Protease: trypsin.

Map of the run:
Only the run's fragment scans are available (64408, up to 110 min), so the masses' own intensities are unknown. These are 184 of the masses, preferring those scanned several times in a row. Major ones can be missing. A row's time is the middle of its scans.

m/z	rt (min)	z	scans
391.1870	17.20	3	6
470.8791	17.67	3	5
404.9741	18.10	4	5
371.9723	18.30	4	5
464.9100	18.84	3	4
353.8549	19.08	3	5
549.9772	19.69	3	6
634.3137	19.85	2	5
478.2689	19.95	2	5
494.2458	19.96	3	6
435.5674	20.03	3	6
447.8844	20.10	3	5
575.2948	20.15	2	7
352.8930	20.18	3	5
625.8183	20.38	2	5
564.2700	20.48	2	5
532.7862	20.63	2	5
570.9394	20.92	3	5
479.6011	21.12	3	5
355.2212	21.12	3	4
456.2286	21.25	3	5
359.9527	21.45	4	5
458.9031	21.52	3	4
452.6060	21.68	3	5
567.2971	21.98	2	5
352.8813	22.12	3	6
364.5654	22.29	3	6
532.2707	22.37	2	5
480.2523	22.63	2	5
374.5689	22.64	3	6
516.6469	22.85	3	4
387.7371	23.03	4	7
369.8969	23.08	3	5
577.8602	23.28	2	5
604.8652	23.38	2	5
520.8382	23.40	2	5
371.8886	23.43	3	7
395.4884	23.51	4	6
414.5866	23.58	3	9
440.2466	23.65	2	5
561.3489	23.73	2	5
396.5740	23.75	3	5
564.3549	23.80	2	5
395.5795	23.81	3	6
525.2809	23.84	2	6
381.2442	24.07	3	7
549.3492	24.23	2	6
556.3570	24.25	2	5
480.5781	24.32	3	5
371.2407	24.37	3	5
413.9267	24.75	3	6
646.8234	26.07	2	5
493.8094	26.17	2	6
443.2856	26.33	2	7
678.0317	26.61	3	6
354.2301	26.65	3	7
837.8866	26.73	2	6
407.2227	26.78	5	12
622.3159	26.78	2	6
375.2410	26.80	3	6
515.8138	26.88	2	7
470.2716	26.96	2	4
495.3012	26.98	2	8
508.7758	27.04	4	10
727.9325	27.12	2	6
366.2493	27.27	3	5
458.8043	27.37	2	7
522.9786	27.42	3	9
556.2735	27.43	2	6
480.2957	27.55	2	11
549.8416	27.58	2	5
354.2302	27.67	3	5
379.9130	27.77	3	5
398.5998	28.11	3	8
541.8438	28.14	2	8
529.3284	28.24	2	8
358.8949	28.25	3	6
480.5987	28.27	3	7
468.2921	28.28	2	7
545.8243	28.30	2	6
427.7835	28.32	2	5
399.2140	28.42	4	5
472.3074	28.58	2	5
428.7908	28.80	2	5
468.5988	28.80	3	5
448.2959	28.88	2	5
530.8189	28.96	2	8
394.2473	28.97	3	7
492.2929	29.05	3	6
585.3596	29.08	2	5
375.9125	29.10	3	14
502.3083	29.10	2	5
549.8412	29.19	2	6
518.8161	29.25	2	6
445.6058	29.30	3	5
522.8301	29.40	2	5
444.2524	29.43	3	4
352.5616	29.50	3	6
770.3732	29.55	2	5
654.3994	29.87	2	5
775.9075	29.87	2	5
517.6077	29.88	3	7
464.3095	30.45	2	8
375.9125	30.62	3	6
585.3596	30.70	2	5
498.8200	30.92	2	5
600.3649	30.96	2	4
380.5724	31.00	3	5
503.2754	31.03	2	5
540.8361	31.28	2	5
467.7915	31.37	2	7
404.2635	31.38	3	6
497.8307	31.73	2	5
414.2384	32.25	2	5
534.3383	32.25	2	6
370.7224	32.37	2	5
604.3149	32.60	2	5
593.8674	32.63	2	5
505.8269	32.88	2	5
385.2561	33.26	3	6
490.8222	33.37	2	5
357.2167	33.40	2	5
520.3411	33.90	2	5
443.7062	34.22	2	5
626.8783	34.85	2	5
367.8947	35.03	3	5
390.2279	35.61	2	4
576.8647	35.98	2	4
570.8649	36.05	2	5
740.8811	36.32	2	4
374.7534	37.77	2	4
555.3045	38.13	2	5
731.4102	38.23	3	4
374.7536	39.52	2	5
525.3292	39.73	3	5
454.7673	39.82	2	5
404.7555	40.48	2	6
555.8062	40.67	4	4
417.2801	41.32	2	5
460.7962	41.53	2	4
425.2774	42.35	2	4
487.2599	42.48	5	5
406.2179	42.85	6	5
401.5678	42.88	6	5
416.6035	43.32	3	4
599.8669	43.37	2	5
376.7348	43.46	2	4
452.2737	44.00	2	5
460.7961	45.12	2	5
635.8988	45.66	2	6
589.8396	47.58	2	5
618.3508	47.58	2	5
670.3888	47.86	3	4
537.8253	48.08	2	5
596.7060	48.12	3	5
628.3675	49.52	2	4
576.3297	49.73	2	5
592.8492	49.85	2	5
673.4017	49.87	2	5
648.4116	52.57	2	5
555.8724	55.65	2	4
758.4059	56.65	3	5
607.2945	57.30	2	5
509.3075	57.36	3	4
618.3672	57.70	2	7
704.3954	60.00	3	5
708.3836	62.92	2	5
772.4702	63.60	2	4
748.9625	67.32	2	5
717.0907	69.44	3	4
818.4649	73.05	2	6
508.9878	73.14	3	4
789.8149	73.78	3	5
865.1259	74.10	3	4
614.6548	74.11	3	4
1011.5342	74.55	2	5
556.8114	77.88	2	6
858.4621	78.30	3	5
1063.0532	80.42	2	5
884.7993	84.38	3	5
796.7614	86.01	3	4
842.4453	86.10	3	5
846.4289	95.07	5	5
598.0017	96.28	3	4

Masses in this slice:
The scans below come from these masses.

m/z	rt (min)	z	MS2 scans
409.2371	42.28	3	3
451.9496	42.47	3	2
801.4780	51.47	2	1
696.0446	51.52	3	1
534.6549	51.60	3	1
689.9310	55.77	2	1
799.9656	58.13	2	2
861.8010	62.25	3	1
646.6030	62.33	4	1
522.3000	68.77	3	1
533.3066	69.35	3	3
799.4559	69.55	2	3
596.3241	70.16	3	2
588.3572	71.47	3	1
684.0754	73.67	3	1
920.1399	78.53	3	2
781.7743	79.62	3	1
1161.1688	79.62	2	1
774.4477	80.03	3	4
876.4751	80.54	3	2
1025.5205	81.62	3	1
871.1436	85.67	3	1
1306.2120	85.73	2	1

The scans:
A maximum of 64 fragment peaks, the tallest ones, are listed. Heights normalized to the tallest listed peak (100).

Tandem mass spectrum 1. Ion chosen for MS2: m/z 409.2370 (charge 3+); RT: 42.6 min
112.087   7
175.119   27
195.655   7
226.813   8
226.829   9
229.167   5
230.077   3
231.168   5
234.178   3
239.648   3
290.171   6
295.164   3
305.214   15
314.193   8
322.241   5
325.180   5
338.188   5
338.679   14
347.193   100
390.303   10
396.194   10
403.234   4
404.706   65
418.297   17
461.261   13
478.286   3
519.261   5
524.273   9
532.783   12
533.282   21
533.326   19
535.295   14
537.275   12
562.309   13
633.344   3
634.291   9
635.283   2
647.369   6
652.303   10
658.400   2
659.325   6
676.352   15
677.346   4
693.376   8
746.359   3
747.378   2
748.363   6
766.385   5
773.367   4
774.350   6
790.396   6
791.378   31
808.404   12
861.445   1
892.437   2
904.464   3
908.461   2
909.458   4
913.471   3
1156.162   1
Best match: [TMTpro]-IN[Deamidated]NTFRR
Reliability: 99%
Peak identities:
112.087,Imm-R-NH3
175.119,y1
230.077,internal-N[Deamidated]N
239.648,y3²⁺
290.171,y4²⁺
305.214,cleaved tag
314.193,y2-NH3
338.188,y5-H2O²⁺
338.679,y5-NH3²⁺
347.193,y5²⁺
390.303,a1
396.194,y6-NH3²⁺
403.234,prec-H2O³⁺
404.706,y6²⁺
418.297,b1
461.261,y3-NH3
478.286,y3
533.326,b2
562.309,y4-NH3
647.369,b3
676.352,y5-NH3
693.376,y5
790.396,y6-H2O
791.378,y6-NH3
808.404,y6

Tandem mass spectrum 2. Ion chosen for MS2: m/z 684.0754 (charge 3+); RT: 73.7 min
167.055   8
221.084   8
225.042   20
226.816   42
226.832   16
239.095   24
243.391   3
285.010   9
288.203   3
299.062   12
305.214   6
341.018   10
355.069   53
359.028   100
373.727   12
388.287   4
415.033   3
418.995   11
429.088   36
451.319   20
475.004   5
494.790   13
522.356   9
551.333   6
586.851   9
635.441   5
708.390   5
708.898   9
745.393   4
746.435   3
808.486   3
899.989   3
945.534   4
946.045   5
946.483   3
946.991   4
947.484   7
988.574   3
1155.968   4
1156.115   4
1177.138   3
Best match: [TMTpro]-RGLDIELAAGDLAK[TMTpro]
Reliability: 99%
Peak identities:
305.214,cleaved tag
373.727,b4²⁺
451.319,y1
494.790,b6²⁺
522.356,y2
551.333,b7²⁺
586.851,b8²⁺
635.441,y3
708.390,b11²⁺
988.574,b6

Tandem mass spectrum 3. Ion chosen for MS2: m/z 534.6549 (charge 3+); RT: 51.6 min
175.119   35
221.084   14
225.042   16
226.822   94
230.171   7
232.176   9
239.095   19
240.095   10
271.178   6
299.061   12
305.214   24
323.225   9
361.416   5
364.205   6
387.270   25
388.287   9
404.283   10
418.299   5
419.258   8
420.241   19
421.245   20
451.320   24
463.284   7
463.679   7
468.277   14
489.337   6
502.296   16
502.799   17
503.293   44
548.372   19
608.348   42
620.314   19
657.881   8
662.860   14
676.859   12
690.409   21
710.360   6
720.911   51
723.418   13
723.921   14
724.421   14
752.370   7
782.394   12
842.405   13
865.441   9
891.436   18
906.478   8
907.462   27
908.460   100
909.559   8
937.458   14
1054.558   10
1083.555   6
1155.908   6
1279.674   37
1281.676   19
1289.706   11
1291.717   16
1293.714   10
Best match: [TMTpro]-K[TMTpro]AYEDVIR
Reliability: 90%
Peak identities:
175.119,y1
271.178,y2-NH3
305.214,cleaved tag
387.270,y3
502.296,y4
608.348,b5²⁺
657.881,b6²⁺
865.441,y7

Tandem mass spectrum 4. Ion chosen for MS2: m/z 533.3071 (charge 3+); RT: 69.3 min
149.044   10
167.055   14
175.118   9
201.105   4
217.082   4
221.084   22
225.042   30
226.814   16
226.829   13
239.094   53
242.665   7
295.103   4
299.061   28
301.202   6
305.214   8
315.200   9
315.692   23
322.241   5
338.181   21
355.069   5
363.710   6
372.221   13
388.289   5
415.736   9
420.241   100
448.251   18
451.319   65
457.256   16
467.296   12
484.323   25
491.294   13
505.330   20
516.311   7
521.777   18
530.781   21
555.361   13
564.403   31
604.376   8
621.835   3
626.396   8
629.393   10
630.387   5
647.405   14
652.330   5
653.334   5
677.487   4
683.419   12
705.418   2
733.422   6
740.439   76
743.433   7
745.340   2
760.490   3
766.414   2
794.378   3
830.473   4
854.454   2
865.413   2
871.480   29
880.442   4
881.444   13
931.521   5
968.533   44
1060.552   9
Best match: [TMTpro]-DIPPMGGAAPLVR
Reliability: 99%
Peak identities:
175.118,y1
242.665,y4²⁺
305.214,cleaved tag
420.241,b1
467.296,y4-NH3
484.323,y4
505.330,a2
555.361,y5
626.396,y6
683.419,y7
740.439,y8
854.454,y9-NH3
871.480,y9
968.533,y10

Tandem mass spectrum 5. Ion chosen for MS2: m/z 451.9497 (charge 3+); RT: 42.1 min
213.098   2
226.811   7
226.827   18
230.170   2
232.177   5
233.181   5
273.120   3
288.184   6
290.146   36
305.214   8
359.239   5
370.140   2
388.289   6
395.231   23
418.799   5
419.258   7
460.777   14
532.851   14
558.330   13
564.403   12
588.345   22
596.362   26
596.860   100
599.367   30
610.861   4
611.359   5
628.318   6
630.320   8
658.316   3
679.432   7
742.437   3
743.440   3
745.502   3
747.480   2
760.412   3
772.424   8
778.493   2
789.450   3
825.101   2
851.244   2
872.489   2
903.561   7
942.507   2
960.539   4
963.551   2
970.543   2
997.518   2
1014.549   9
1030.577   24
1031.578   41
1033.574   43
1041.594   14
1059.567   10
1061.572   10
Best match: unknown

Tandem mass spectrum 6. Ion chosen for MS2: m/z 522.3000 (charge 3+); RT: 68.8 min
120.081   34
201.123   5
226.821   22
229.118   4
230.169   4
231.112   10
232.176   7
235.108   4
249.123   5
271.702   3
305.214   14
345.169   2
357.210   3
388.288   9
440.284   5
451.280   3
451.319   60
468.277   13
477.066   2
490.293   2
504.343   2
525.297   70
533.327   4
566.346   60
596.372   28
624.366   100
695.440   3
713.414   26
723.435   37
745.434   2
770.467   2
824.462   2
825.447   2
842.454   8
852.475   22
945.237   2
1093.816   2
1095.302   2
Best match: [TMTpro]-YGVVEFDK[TMTpro]
Reliability: 99%
Peak identities:
120.081,Imm-F
201.123,internal-VE-CO
229.118,internal-VE
305.214,cleaved tag
357.210,y3²⁺
440.284,a1
451.319,y1
468.277,b1
525.297,b2
566.346,y2
596.372,a3
624.366,b3
695.440,a4
713.414,y3
723.435,b4
842.454,y4
852.475,b5

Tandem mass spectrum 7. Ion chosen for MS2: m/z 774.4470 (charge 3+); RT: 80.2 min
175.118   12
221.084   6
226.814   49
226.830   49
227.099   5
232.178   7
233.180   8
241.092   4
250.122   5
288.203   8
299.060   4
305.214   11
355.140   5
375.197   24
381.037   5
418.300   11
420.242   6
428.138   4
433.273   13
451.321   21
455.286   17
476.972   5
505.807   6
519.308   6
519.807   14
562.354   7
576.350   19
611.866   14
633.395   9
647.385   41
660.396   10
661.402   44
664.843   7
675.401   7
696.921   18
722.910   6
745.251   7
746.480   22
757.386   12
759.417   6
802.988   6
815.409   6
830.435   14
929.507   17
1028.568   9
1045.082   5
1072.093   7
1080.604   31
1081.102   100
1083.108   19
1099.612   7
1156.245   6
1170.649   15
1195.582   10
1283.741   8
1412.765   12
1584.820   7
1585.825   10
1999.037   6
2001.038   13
Best match: [TMTpro]-K[TMTpro]GDEIAAVVLQVDAER
Reliability: 99%
Peak identities:
175.118,y1
305.214,cleaved tag
375.197,y3
455.286,b3²⁺
519.807,b4²⁺
576.350,b5²⁺
611.866,b6²⁺
647.385,b7²⁺
696.921,b8²⁺
802.988,b10²⁺
830.435,y7
929.507,y8
1028.568,y9
1099.612,y10
1170.649,y11
1283.741,y12
1412.765,y13
1584.820,y15
1585.825,y15 isotope

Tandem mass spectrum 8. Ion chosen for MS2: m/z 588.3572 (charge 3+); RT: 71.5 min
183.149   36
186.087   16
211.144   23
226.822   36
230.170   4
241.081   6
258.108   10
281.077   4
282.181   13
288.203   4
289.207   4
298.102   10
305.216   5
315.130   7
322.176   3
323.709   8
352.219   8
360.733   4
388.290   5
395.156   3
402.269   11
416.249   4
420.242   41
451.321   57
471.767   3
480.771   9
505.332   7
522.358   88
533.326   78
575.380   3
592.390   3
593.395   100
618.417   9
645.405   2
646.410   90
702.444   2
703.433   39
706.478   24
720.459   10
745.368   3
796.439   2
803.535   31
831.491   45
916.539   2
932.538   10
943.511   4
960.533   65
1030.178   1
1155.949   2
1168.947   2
Best match: [TMTpro]-DLLGQEPLAAK[TMTpro]
Reliability: 99%
Peak identities:
183.149,internal-PL-CO
186.087,internal-GQ
211.144,internal-PL
258.108,internal-QE
282.181,internal-PLA
305.216,cleaved tag
315.130,internal-GQE
402.269,y5²⁺
420.242,b1
451.321,y1
505.332,a2
522.358,y2
533.326,b2
593.395,y3
618.417,a3
646.410,b3
703.433,b4
706.478,y4
803.535,y5
831.491,b5
932.538,a6
943.511,b6-NH3
960.533,b6

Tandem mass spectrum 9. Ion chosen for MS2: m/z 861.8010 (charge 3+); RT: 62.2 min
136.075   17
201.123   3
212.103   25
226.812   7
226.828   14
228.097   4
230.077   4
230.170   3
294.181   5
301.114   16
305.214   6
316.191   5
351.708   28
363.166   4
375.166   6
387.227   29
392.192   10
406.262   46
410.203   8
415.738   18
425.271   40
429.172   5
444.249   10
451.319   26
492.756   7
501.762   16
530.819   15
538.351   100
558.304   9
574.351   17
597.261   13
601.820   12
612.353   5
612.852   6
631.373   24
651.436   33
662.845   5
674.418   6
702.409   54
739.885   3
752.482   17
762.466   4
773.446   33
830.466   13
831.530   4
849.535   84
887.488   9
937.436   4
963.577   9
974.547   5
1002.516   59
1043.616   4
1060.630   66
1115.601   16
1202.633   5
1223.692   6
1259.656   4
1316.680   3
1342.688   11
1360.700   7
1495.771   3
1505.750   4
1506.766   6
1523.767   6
Best match: [TMTpro]-TPAGAAGGDLSGTYPNPTISK[TMTpro]
Reliability: 99%
Peak identities:
136.075,Imm-Y
201.123,internal-LS
212.103,internal-PN
230.077,internal-GGD
301.114,internal-AGGD
305.214,cleaved tag
375.166,internal-YPN
406.262,b1
410.203,internal-PNPT
425.271,y5²⁺
451.319,y1
530.819,y7²⁺
538.351,y2
574.351,b3
612.353,y8²⁺
612.852,y8²⁺ isotope
631.373,b4
651.436,y3
674.418,a5
702.409,b5
752.482,y4
773.446,b6
830.466,b7
831.530,y5-H2O
849.535,y5
887.488,b8
963.577,y6
1002.516,b9
1060.630,y7
1115.601,b10
1202.633,b11
1223.692,y8
1259.656,b12
1342.688,b13-H2O
1360.700,b13
1495.771,a14
1505.750,b14-H2O
1506.766,b14-H2O isotope
1523.767,b14

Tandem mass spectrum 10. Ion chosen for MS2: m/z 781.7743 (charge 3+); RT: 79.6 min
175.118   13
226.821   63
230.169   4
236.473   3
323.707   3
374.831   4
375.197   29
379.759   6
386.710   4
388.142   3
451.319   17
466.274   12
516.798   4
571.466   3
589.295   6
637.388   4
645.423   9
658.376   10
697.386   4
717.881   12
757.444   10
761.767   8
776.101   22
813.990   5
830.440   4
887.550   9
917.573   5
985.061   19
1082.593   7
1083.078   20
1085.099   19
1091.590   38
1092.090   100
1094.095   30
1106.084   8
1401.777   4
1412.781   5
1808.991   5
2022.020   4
Best match: [TMTpro]-K[TMTpro]GDEIAAVVLQVDAER with a sodium ion in place of a proton (+21.982 Da) (unlocalised)
Reliability: 40%
Also possible: something else - 60%
Peak identities:
175.118,y1
375.197,y3
466.274,b3²⁺
589.295,y5
658.376,b7²⁺
757.444,b9²⁺
776.101,prec-NH3³⁺
813.990,b10²⁺
830.440,y7
985.061,b13²⁺
1082.593,y10-NH3
1085.099,b15²⁺
1412.781,y13

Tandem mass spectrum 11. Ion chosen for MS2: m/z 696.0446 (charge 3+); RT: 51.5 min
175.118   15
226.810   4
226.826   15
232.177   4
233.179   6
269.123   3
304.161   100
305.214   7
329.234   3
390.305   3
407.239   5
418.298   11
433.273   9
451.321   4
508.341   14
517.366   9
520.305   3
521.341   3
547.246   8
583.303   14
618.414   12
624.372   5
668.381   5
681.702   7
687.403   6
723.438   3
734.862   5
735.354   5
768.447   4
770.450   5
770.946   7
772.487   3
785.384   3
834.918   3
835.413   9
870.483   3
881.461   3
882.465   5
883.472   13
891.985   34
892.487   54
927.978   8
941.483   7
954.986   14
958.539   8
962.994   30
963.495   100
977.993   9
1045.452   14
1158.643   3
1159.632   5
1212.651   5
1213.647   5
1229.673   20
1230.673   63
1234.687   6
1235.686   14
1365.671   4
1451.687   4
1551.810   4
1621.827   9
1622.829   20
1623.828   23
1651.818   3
Best match: [TMTpro]-LVTPGIRPQGSEAGDQ[Deamidated]R
Reliability: 99%
Peak identities:
175.118,y1
304.161,y2
305.214,cleaved tag
390.305,a1
418.298,b1
517.366,b2
521.341,b7²⁺
547.246,y5
618.414,b3
734.862,y14²⁺
770.450,b12²⁺
770.946,b12²⁺ isotope
772.487,b5
785.384,y15²⁺
834.918,y16²⁺
883.472,b15-NH3²⁺
891.985,b15²⁺
892.487,b15²⁺ isotope
1045.452,y10
1451.687,y14-NH3

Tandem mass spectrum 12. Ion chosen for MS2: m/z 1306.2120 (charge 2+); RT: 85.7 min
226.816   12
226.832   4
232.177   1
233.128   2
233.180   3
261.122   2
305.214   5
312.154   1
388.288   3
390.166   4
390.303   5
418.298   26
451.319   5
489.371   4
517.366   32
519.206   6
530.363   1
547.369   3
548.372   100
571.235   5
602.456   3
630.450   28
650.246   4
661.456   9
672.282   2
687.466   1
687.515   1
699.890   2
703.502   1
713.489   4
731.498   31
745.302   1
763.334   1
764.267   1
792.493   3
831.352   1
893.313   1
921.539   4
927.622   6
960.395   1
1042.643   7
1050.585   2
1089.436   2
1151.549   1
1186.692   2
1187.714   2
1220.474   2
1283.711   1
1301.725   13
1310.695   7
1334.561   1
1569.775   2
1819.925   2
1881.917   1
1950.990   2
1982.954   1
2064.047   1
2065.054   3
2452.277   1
Best match: [TMTpro]-LVITPVDGSDPYEEMIPK[TMTpro]
Reliability: 99%
Peak identities:
233.128,internal-PY-CO
261.122,internal-PY
305.214,cleaved tag
312.154,internal-PVD
390.166,internal-PYE
390.303,a1
418.298,b1
451.319,y1
489.371,a2
517.366,b2
519.206,internal-PYEE
530.363,y2-H2O
548.372,y2
571.235,internal-PVDGSD
602.456,a3
630.450,b3
650.246,internal-PYEEM
661.456,y3
703.502,a4
713.489,b4-H2O
731.498,b4
763.334,internal-PYEEMI
792.493,y4
921.539,y5
927.622,b6
1042.643,b7
1050.585,y6
1186.692,b9
1283.711,b10-H2O
1301.725,b10
1310.695,y8
1569.775,y11
1819.925,b14
2064.047,b16

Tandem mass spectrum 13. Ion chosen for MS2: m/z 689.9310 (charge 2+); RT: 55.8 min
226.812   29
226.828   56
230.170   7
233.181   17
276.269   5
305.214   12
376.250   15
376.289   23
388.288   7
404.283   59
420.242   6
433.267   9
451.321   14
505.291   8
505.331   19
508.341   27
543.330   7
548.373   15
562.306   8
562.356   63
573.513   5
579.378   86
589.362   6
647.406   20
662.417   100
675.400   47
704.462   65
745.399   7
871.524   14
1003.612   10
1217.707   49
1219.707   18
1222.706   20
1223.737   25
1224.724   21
Best match: [TMTpro]-AQ[Deamidated]GLPVGK[TMTpro]
Reliability: 99%
Peak identities:
305.214,cleaved tag
376.250,b1
451.321,y1
505.291,b2
508.341,y2
562.306,b3
647.406,a4
675.400,b4
704.462,y4
871.524,b6
1003.612,y7

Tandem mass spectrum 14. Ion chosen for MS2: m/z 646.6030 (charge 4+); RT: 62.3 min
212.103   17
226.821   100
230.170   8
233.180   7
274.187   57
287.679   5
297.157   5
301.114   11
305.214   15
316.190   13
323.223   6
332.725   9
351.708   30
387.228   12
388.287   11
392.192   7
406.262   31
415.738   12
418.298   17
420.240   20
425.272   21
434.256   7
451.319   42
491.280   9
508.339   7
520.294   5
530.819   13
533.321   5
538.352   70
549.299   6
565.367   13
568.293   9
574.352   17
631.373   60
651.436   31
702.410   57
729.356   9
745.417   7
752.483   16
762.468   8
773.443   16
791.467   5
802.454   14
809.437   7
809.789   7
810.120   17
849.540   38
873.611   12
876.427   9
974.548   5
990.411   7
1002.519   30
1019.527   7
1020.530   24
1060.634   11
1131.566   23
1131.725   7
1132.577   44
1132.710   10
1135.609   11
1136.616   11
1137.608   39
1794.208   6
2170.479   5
Same neutral mass as scan 9, in a different charge state and at about the same time. Recurring here: that scan's y1, y2, y3, y4, y5, y5²⁺, y7 and y7²⁺.
Best match: [TMTpro]-TPAGAAGGDLSGTYPNPTISK[TMTpro]
Reliability: 99%
Peak identities:
297.157,internal-PAGA
301.114,internal-AGGD
305.214,cleaved tag
406.262,b1
425.272,y5²⁺
451.319,y1
530.819,y7²⁺
538.352,y2
574.352,b3
631.373,b4
651.436,y3
702.410,b5
752.483,y4
773.443,b6
849.540,y5
1002.519,b9
1060.634,y7

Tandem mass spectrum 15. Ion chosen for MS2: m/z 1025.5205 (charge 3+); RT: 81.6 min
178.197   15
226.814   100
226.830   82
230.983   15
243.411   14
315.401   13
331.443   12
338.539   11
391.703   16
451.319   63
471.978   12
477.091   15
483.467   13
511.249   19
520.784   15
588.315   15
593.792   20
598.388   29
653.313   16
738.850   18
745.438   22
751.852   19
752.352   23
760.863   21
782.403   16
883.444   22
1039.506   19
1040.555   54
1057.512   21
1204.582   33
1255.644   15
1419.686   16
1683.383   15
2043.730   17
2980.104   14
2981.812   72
Best match: [TMTpro]-FNSETSSFTNTISVTNPTEDFK[TMTpro]
Reliability: 90%
Peak identities:
451.319,y1
520.784,y6²⁺
598.388,y2
782.403,b4
883.444,b5
1039.506,b7-H2O
1040.555,y6
1057.512,b7
1204.582,b8
1255.644,y8
1419.686,b10

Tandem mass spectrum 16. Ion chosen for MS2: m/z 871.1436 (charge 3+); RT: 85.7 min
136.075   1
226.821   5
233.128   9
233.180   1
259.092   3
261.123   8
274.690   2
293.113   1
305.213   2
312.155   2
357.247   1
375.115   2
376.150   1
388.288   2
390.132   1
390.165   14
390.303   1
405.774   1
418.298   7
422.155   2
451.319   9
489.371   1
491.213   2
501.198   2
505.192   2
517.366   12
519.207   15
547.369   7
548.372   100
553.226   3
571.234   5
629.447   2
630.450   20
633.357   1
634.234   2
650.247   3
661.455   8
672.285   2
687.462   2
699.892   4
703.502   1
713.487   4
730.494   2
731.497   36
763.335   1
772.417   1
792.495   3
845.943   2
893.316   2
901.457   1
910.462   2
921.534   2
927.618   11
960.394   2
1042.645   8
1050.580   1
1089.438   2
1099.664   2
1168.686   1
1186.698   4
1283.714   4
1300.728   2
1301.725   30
The same neutral mass as scan 12, at another charge and at about the same time. Shared peaks include scan 12's b9, b10, y1, y2, y3, y4, y5 and y6.
Best match: [TMTpro]-LVITPVDGSDPYEEMIPK[TMTpro]
Reliability: 99%
Peak identities:
136.075,Imm-Y
233.128,internal-PY-CO
259.092,internal-EE
261.123,internal-PY
274.690,y2²⁺
293.113,internal-YE
305.213,cleaved tag
312.155,internal-PVD
375.115,internal-DGSD
376.150,internal-DPY
390.132,internal-EEM
390.165,internal-PYE
390.303,a1
418.298,b1
422.155,internal-YEE
451.319,y1
489.371,a2
505.192,internal-DPYE
517.366,b2
519.207,internal-PYEE
548.372,y2
571.234,internal-PVDGSD
630.450,b3
650.247,internal-PYEEM
661.455,y3
703.502,a4
713.487,b4-H2O
731.497,b4
763.335,internal-PYEEMI
792.495,y4
921.534,y5
927.618,b6
1042.645,b7
1050.580,y6
1099.664,b8
1168.686,b9-H2O
1186.698,b9
1283.714,b10-H2O
1301.725,b10

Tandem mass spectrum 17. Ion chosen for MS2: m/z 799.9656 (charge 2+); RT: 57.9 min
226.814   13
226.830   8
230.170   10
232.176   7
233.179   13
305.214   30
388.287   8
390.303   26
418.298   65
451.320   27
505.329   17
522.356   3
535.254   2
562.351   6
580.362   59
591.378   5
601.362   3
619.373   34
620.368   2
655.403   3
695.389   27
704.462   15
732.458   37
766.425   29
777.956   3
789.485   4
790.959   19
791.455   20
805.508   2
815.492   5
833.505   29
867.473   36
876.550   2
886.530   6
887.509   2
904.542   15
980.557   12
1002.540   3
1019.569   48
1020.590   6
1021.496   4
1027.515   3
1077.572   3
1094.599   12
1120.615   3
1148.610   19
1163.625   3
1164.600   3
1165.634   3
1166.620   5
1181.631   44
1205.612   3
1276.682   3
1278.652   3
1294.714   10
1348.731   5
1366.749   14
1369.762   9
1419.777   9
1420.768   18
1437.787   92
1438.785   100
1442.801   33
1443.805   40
Best match: [TMTpro]-ISNLTADEK[TMTpro]
Reliability: 99%
Peak identities:
305.214,cleaved tag
390.303,a1
418.298,b1
451.320,y1
505.329,b2
562.351,y2-H2O
580.362,y2
591.378,a3
601.362,b3-H2O
619.373,b3
695.389,y3
704.462,a4
732.458,b4
766.425,y4
790.959,prec-H2O²⁺
791.455,prec-NH3²⁺
805.508,a5
815.492,b5-H2O
833.505,b5
867.473,y5
876.550,a6
886.530,b6-H2O
887.509,b6-NH3
904.542,b6
980.557,y6
1002.540,b7-NH3
1019.569,b7
1077.572,y7-NH3
1094.599,y7
1120.615,a8
1148.610,b8
1163.625,y8-H2O
1164.600,y8-NH3
1181.631,y8

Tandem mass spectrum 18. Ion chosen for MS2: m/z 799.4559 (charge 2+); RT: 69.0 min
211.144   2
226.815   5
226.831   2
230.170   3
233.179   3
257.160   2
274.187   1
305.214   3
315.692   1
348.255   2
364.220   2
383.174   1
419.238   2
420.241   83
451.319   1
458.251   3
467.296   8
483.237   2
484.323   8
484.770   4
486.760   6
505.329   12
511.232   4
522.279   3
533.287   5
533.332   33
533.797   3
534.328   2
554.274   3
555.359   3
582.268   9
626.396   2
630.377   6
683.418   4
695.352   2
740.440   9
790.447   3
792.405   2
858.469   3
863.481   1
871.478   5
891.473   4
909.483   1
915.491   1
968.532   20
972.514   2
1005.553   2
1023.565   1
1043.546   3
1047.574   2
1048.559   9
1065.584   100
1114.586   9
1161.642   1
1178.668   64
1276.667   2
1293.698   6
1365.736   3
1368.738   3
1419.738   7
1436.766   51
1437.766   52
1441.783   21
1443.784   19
The same neutral mass as scan 4, at another charge and at about the same time. Recurring here: that scan's b1, y4, y5, y6, y7, y8, y9 and y10.
Best match: [TMTpro]-DIPPMGGAAPLVR
Reliability: 99%
Peak identities:
211.144,internal-IP
257.160,y2-NH3
274.187,y2
305.214,cleaved tag
383.174,internal-PPMG
420.241,b1
467.296,y4-NH3
484.323,y4
484.770,y10²⁺
505.329,a2
511.232,internal-PPMGGA
555.359,y5
626.396,y6
630.377,b3
683.418,y7
740.440,y8
790.447,prec-H2O²⁺
858.469,b5
871.478,y9
915.491,b6
968.532,y10
972.514,b7
1043.546,b8
1048.559,y11-NH3
1065.584,y11
1114.586,b9
1161.642,y12-NH3
1178.668,y12

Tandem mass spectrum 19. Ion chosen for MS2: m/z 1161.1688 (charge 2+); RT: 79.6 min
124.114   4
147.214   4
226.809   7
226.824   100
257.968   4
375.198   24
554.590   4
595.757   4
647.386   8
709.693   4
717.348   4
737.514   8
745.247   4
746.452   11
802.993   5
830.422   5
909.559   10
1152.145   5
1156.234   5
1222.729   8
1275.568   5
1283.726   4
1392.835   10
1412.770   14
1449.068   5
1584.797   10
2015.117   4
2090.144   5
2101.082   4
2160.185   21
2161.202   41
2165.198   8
Same neutral mass as scan 7, at another charge. Recurring here: scan 7's b10²⁺, y3, y7, y12, y13 and y15.
Best match: [TMTpro]-K[TMTpro]GDEIAAVVLQVDAER
Reliability: 99%
Peak identities:
375.198,y3
717.348,y6
737.514,b1
746.452,b9²⁺
802.993,b10²⁺
830.422,y7
909.559,b3
1152.145,prec-H2O²⁺
1222.729,b6
1283.726,y12
1392.835,b8
1412.770,y13
1584.797,y15

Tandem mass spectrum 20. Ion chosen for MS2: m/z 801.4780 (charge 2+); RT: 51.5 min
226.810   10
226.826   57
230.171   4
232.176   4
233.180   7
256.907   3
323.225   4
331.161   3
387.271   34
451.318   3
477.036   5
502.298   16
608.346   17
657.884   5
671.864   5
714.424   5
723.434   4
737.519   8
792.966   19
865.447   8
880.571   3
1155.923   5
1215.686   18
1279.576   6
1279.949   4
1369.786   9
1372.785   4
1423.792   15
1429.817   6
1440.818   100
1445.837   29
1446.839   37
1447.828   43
The same neutral mass as scan 3, at another charge and at about the same time. The peaks in common include scan 3's b5²⁺, b6²⁺, y3, y4 and y7.
Best match: [TMTpro]-K[TMTpro]AYEDVIR
Reliability: 95%
Peak identities:
387.271,y3
502.298,y4
608.346,b5²⁺
657.884,b6²⁺
714.424,b7²⁺
737.519,b1
792.966,prec-NH3²⁺
865.447,y7
1215.686,b5

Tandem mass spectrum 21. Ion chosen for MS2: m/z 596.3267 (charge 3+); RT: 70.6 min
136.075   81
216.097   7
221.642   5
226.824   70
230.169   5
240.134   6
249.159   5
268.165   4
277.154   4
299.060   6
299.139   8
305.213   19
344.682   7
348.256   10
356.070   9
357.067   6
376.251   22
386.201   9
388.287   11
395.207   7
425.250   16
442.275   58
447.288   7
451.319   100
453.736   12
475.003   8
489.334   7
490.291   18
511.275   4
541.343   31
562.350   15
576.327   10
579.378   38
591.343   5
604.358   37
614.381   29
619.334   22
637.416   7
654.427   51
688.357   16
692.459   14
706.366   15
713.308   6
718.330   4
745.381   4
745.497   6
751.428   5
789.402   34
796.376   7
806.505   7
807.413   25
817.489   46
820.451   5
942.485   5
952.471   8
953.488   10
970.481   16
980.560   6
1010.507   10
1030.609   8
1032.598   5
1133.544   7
Best match: [TMTpro]-ANESTYYIVPGIR
Reliability: 99%
Peak identities:
136.075,Imm-Y
221.642,y4²⁺
249.159,internal-YI-CO
268.165,internal-PGI
277.154,internal-YI
305.213,cleaved tag
348.256,a1
376.251,b1
425.250,y4-NH3
442.275,y4
490.291,b2
541.343,y5
591.343,a3
619.334,b3
654.427,y6
688.357,b4-H2O
706.366,b4
789.402,b5-H2O
807.413,b5
817.489,y7
942.485,a6
952.471,b6-H2O
970.481,b6
980.560,y8
1133.544,b7

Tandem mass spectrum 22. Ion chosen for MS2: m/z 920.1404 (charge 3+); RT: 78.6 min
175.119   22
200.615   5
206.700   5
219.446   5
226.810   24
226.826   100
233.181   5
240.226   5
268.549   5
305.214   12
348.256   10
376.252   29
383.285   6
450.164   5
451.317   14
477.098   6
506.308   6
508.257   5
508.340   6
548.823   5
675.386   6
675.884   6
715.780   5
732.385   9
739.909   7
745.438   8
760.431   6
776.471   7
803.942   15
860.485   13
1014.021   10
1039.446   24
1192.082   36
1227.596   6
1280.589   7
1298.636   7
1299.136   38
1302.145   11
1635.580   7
Best match: [TMTpro]-APGSDK[TMTpro]WQQISWEEAFDR
Reliability: 90%
Peak identities:
175.119,y1
305.214,cleaved tag
348.256,a1
376.252,b1
508.257,y4
675.884,b7²⁺
732.385,b5
739.909,b8²⁺
803.942,b9²⁺
860.485,b10²⁺
1014.021,y13²⁺
1039.446,y8
1192.082,y17²⁺
1280.589,y10

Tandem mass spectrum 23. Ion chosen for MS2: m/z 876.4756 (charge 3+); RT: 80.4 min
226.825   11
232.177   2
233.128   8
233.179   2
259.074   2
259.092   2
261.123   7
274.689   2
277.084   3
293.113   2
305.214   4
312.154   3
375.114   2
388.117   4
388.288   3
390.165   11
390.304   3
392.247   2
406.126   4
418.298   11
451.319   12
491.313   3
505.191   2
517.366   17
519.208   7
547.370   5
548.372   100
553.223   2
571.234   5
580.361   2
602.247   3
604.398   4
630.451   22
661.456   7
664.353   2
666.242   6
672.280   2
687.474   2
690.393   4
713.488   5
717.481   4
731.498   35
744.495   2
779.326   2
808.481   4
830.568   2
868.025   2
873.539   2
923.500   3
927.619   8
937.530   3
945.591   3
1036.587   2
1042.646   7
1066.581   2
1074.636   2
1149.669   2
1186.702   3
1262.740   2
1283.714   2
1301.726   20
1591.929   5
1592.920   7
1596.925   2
Against scan 12, the neutral mass is about 16.00 Da heavier. The peaks in common include that scan's b4, b6, b7, b9, b10, y1, y2 and y3. Moved by the same mass: scan 12's y5 to 937.530, y6 to 1066.581.
Best match: [TMTpro]-LVITPVDGSDPYEEM[Oxidation]IPK[TMTpro]
Reliability: 99%
Peak identities:
233.128,internal-PY-CO
259.074,internal-EM[Oxidation]-H2O
259.092,internal-EE
261.123,internal-PY
274.689,y2²⁺
277.084,internal-EM[Oxidation]
293.113,internal-YE
305.214,cleaved tag
312.154,internal-PVD
375.114,internal-DGSD
388.117,internal-EEM[Oxidation]-H2O
390.165,internal-PYE
390.304,a1
406.126,internal-EEM[Oxidation]
418.298,b1
451.319,y1
505.191,internal-DPYE
517.366,b2
519.208,internal-PYEE
548.372,y2
571.234,internal-PVDGSD
630.451,b3
661.456,y3
666.242,internal-PYEEM[Oxidation]
713.488,b4-H2O
731.498,b4
744.495,y4-CH4SO
779.326,internal-PYEEM[Oxidation]I
873.539,y5-CH4SO
927.619,b6
937.530,y5
1042.646,b7
1066.581,y6
1186.702,b9
1283.714,b10-H2O
1301.726,b10

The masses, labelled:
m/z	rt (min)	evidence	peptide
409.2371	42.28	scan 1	[TMTpro]-IN[Deamidated]NTFRR
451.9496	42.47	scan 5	unknown
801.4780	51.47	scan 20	[TMTpro]-K[TMTpro]AYEDVIR
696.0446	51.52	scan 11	[TMTpro]-LVTPGIRPQGSEAGDQ[Deamidated]R
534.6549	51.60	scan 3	[TMTpro]-K[TMTpro]AYEDVIR
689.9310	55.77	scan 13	[TMTpro]-AQ[Deamidated]GLPVGK[TMTpro]
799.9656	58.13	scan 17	[TMTpro]-ISNLTADEK[TMTpro]
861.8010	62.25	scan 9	[TMTpro]-TPAGAAGGDLSGTYPNPTISK[TMTpro]
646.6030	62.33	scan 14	[TMTpro]-TPAGAAGGDLSGTYPNPTISK[TMTpro]
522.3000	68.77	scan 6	[TMTpro]-YGVVEFDK[TMTpro]
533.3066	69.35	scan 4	[TMTpro]-DIPPMGGAAPLVR
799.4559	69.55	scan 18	[TMTpro]-DIPPMGGAAPLVR
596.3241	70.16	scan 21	[TMTpro]-ANESTYYIVPGIR
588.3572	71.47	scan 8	[TMTpro]-DLLGQEPLAAK[TMTpro]
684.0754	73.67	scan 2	[TMTpro]-RGLDIELAAGDLAK[TMTpro]
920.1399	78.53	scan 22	[TMTpro]-APGSDK[TMTpro]WQQISWEEAFDR
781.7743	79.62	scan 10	[TMTpro]-K[TMTpro]GDEIAAVVLQVDAER, carrying a sodium ion in place of a proton (+21.982 Da) at an undetermined site (only a guess)
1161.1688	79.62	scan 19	[TMTpro]-K[TMTpro]GDEIAAVVLQVDAER
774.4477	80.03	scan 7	[TMTpro]-K[TMTpro]GDEIAAVVLQVDAER
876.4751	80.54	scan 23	[TMTpro]-LVITPVDGSDPYEEM[Oxidation]IPK[TMTpro]
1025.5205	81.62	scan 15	[TMTpro]-FNSETSSFTNTISVTNPTEDFK[TMTpro]
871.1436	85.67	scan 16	[TMTpro]-LVITPVDGSDPYEEMIPK[TMTpro]
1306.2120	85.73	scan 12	[TMTpro]-LVITPVDGSDPYEEMIPK[TMTpro]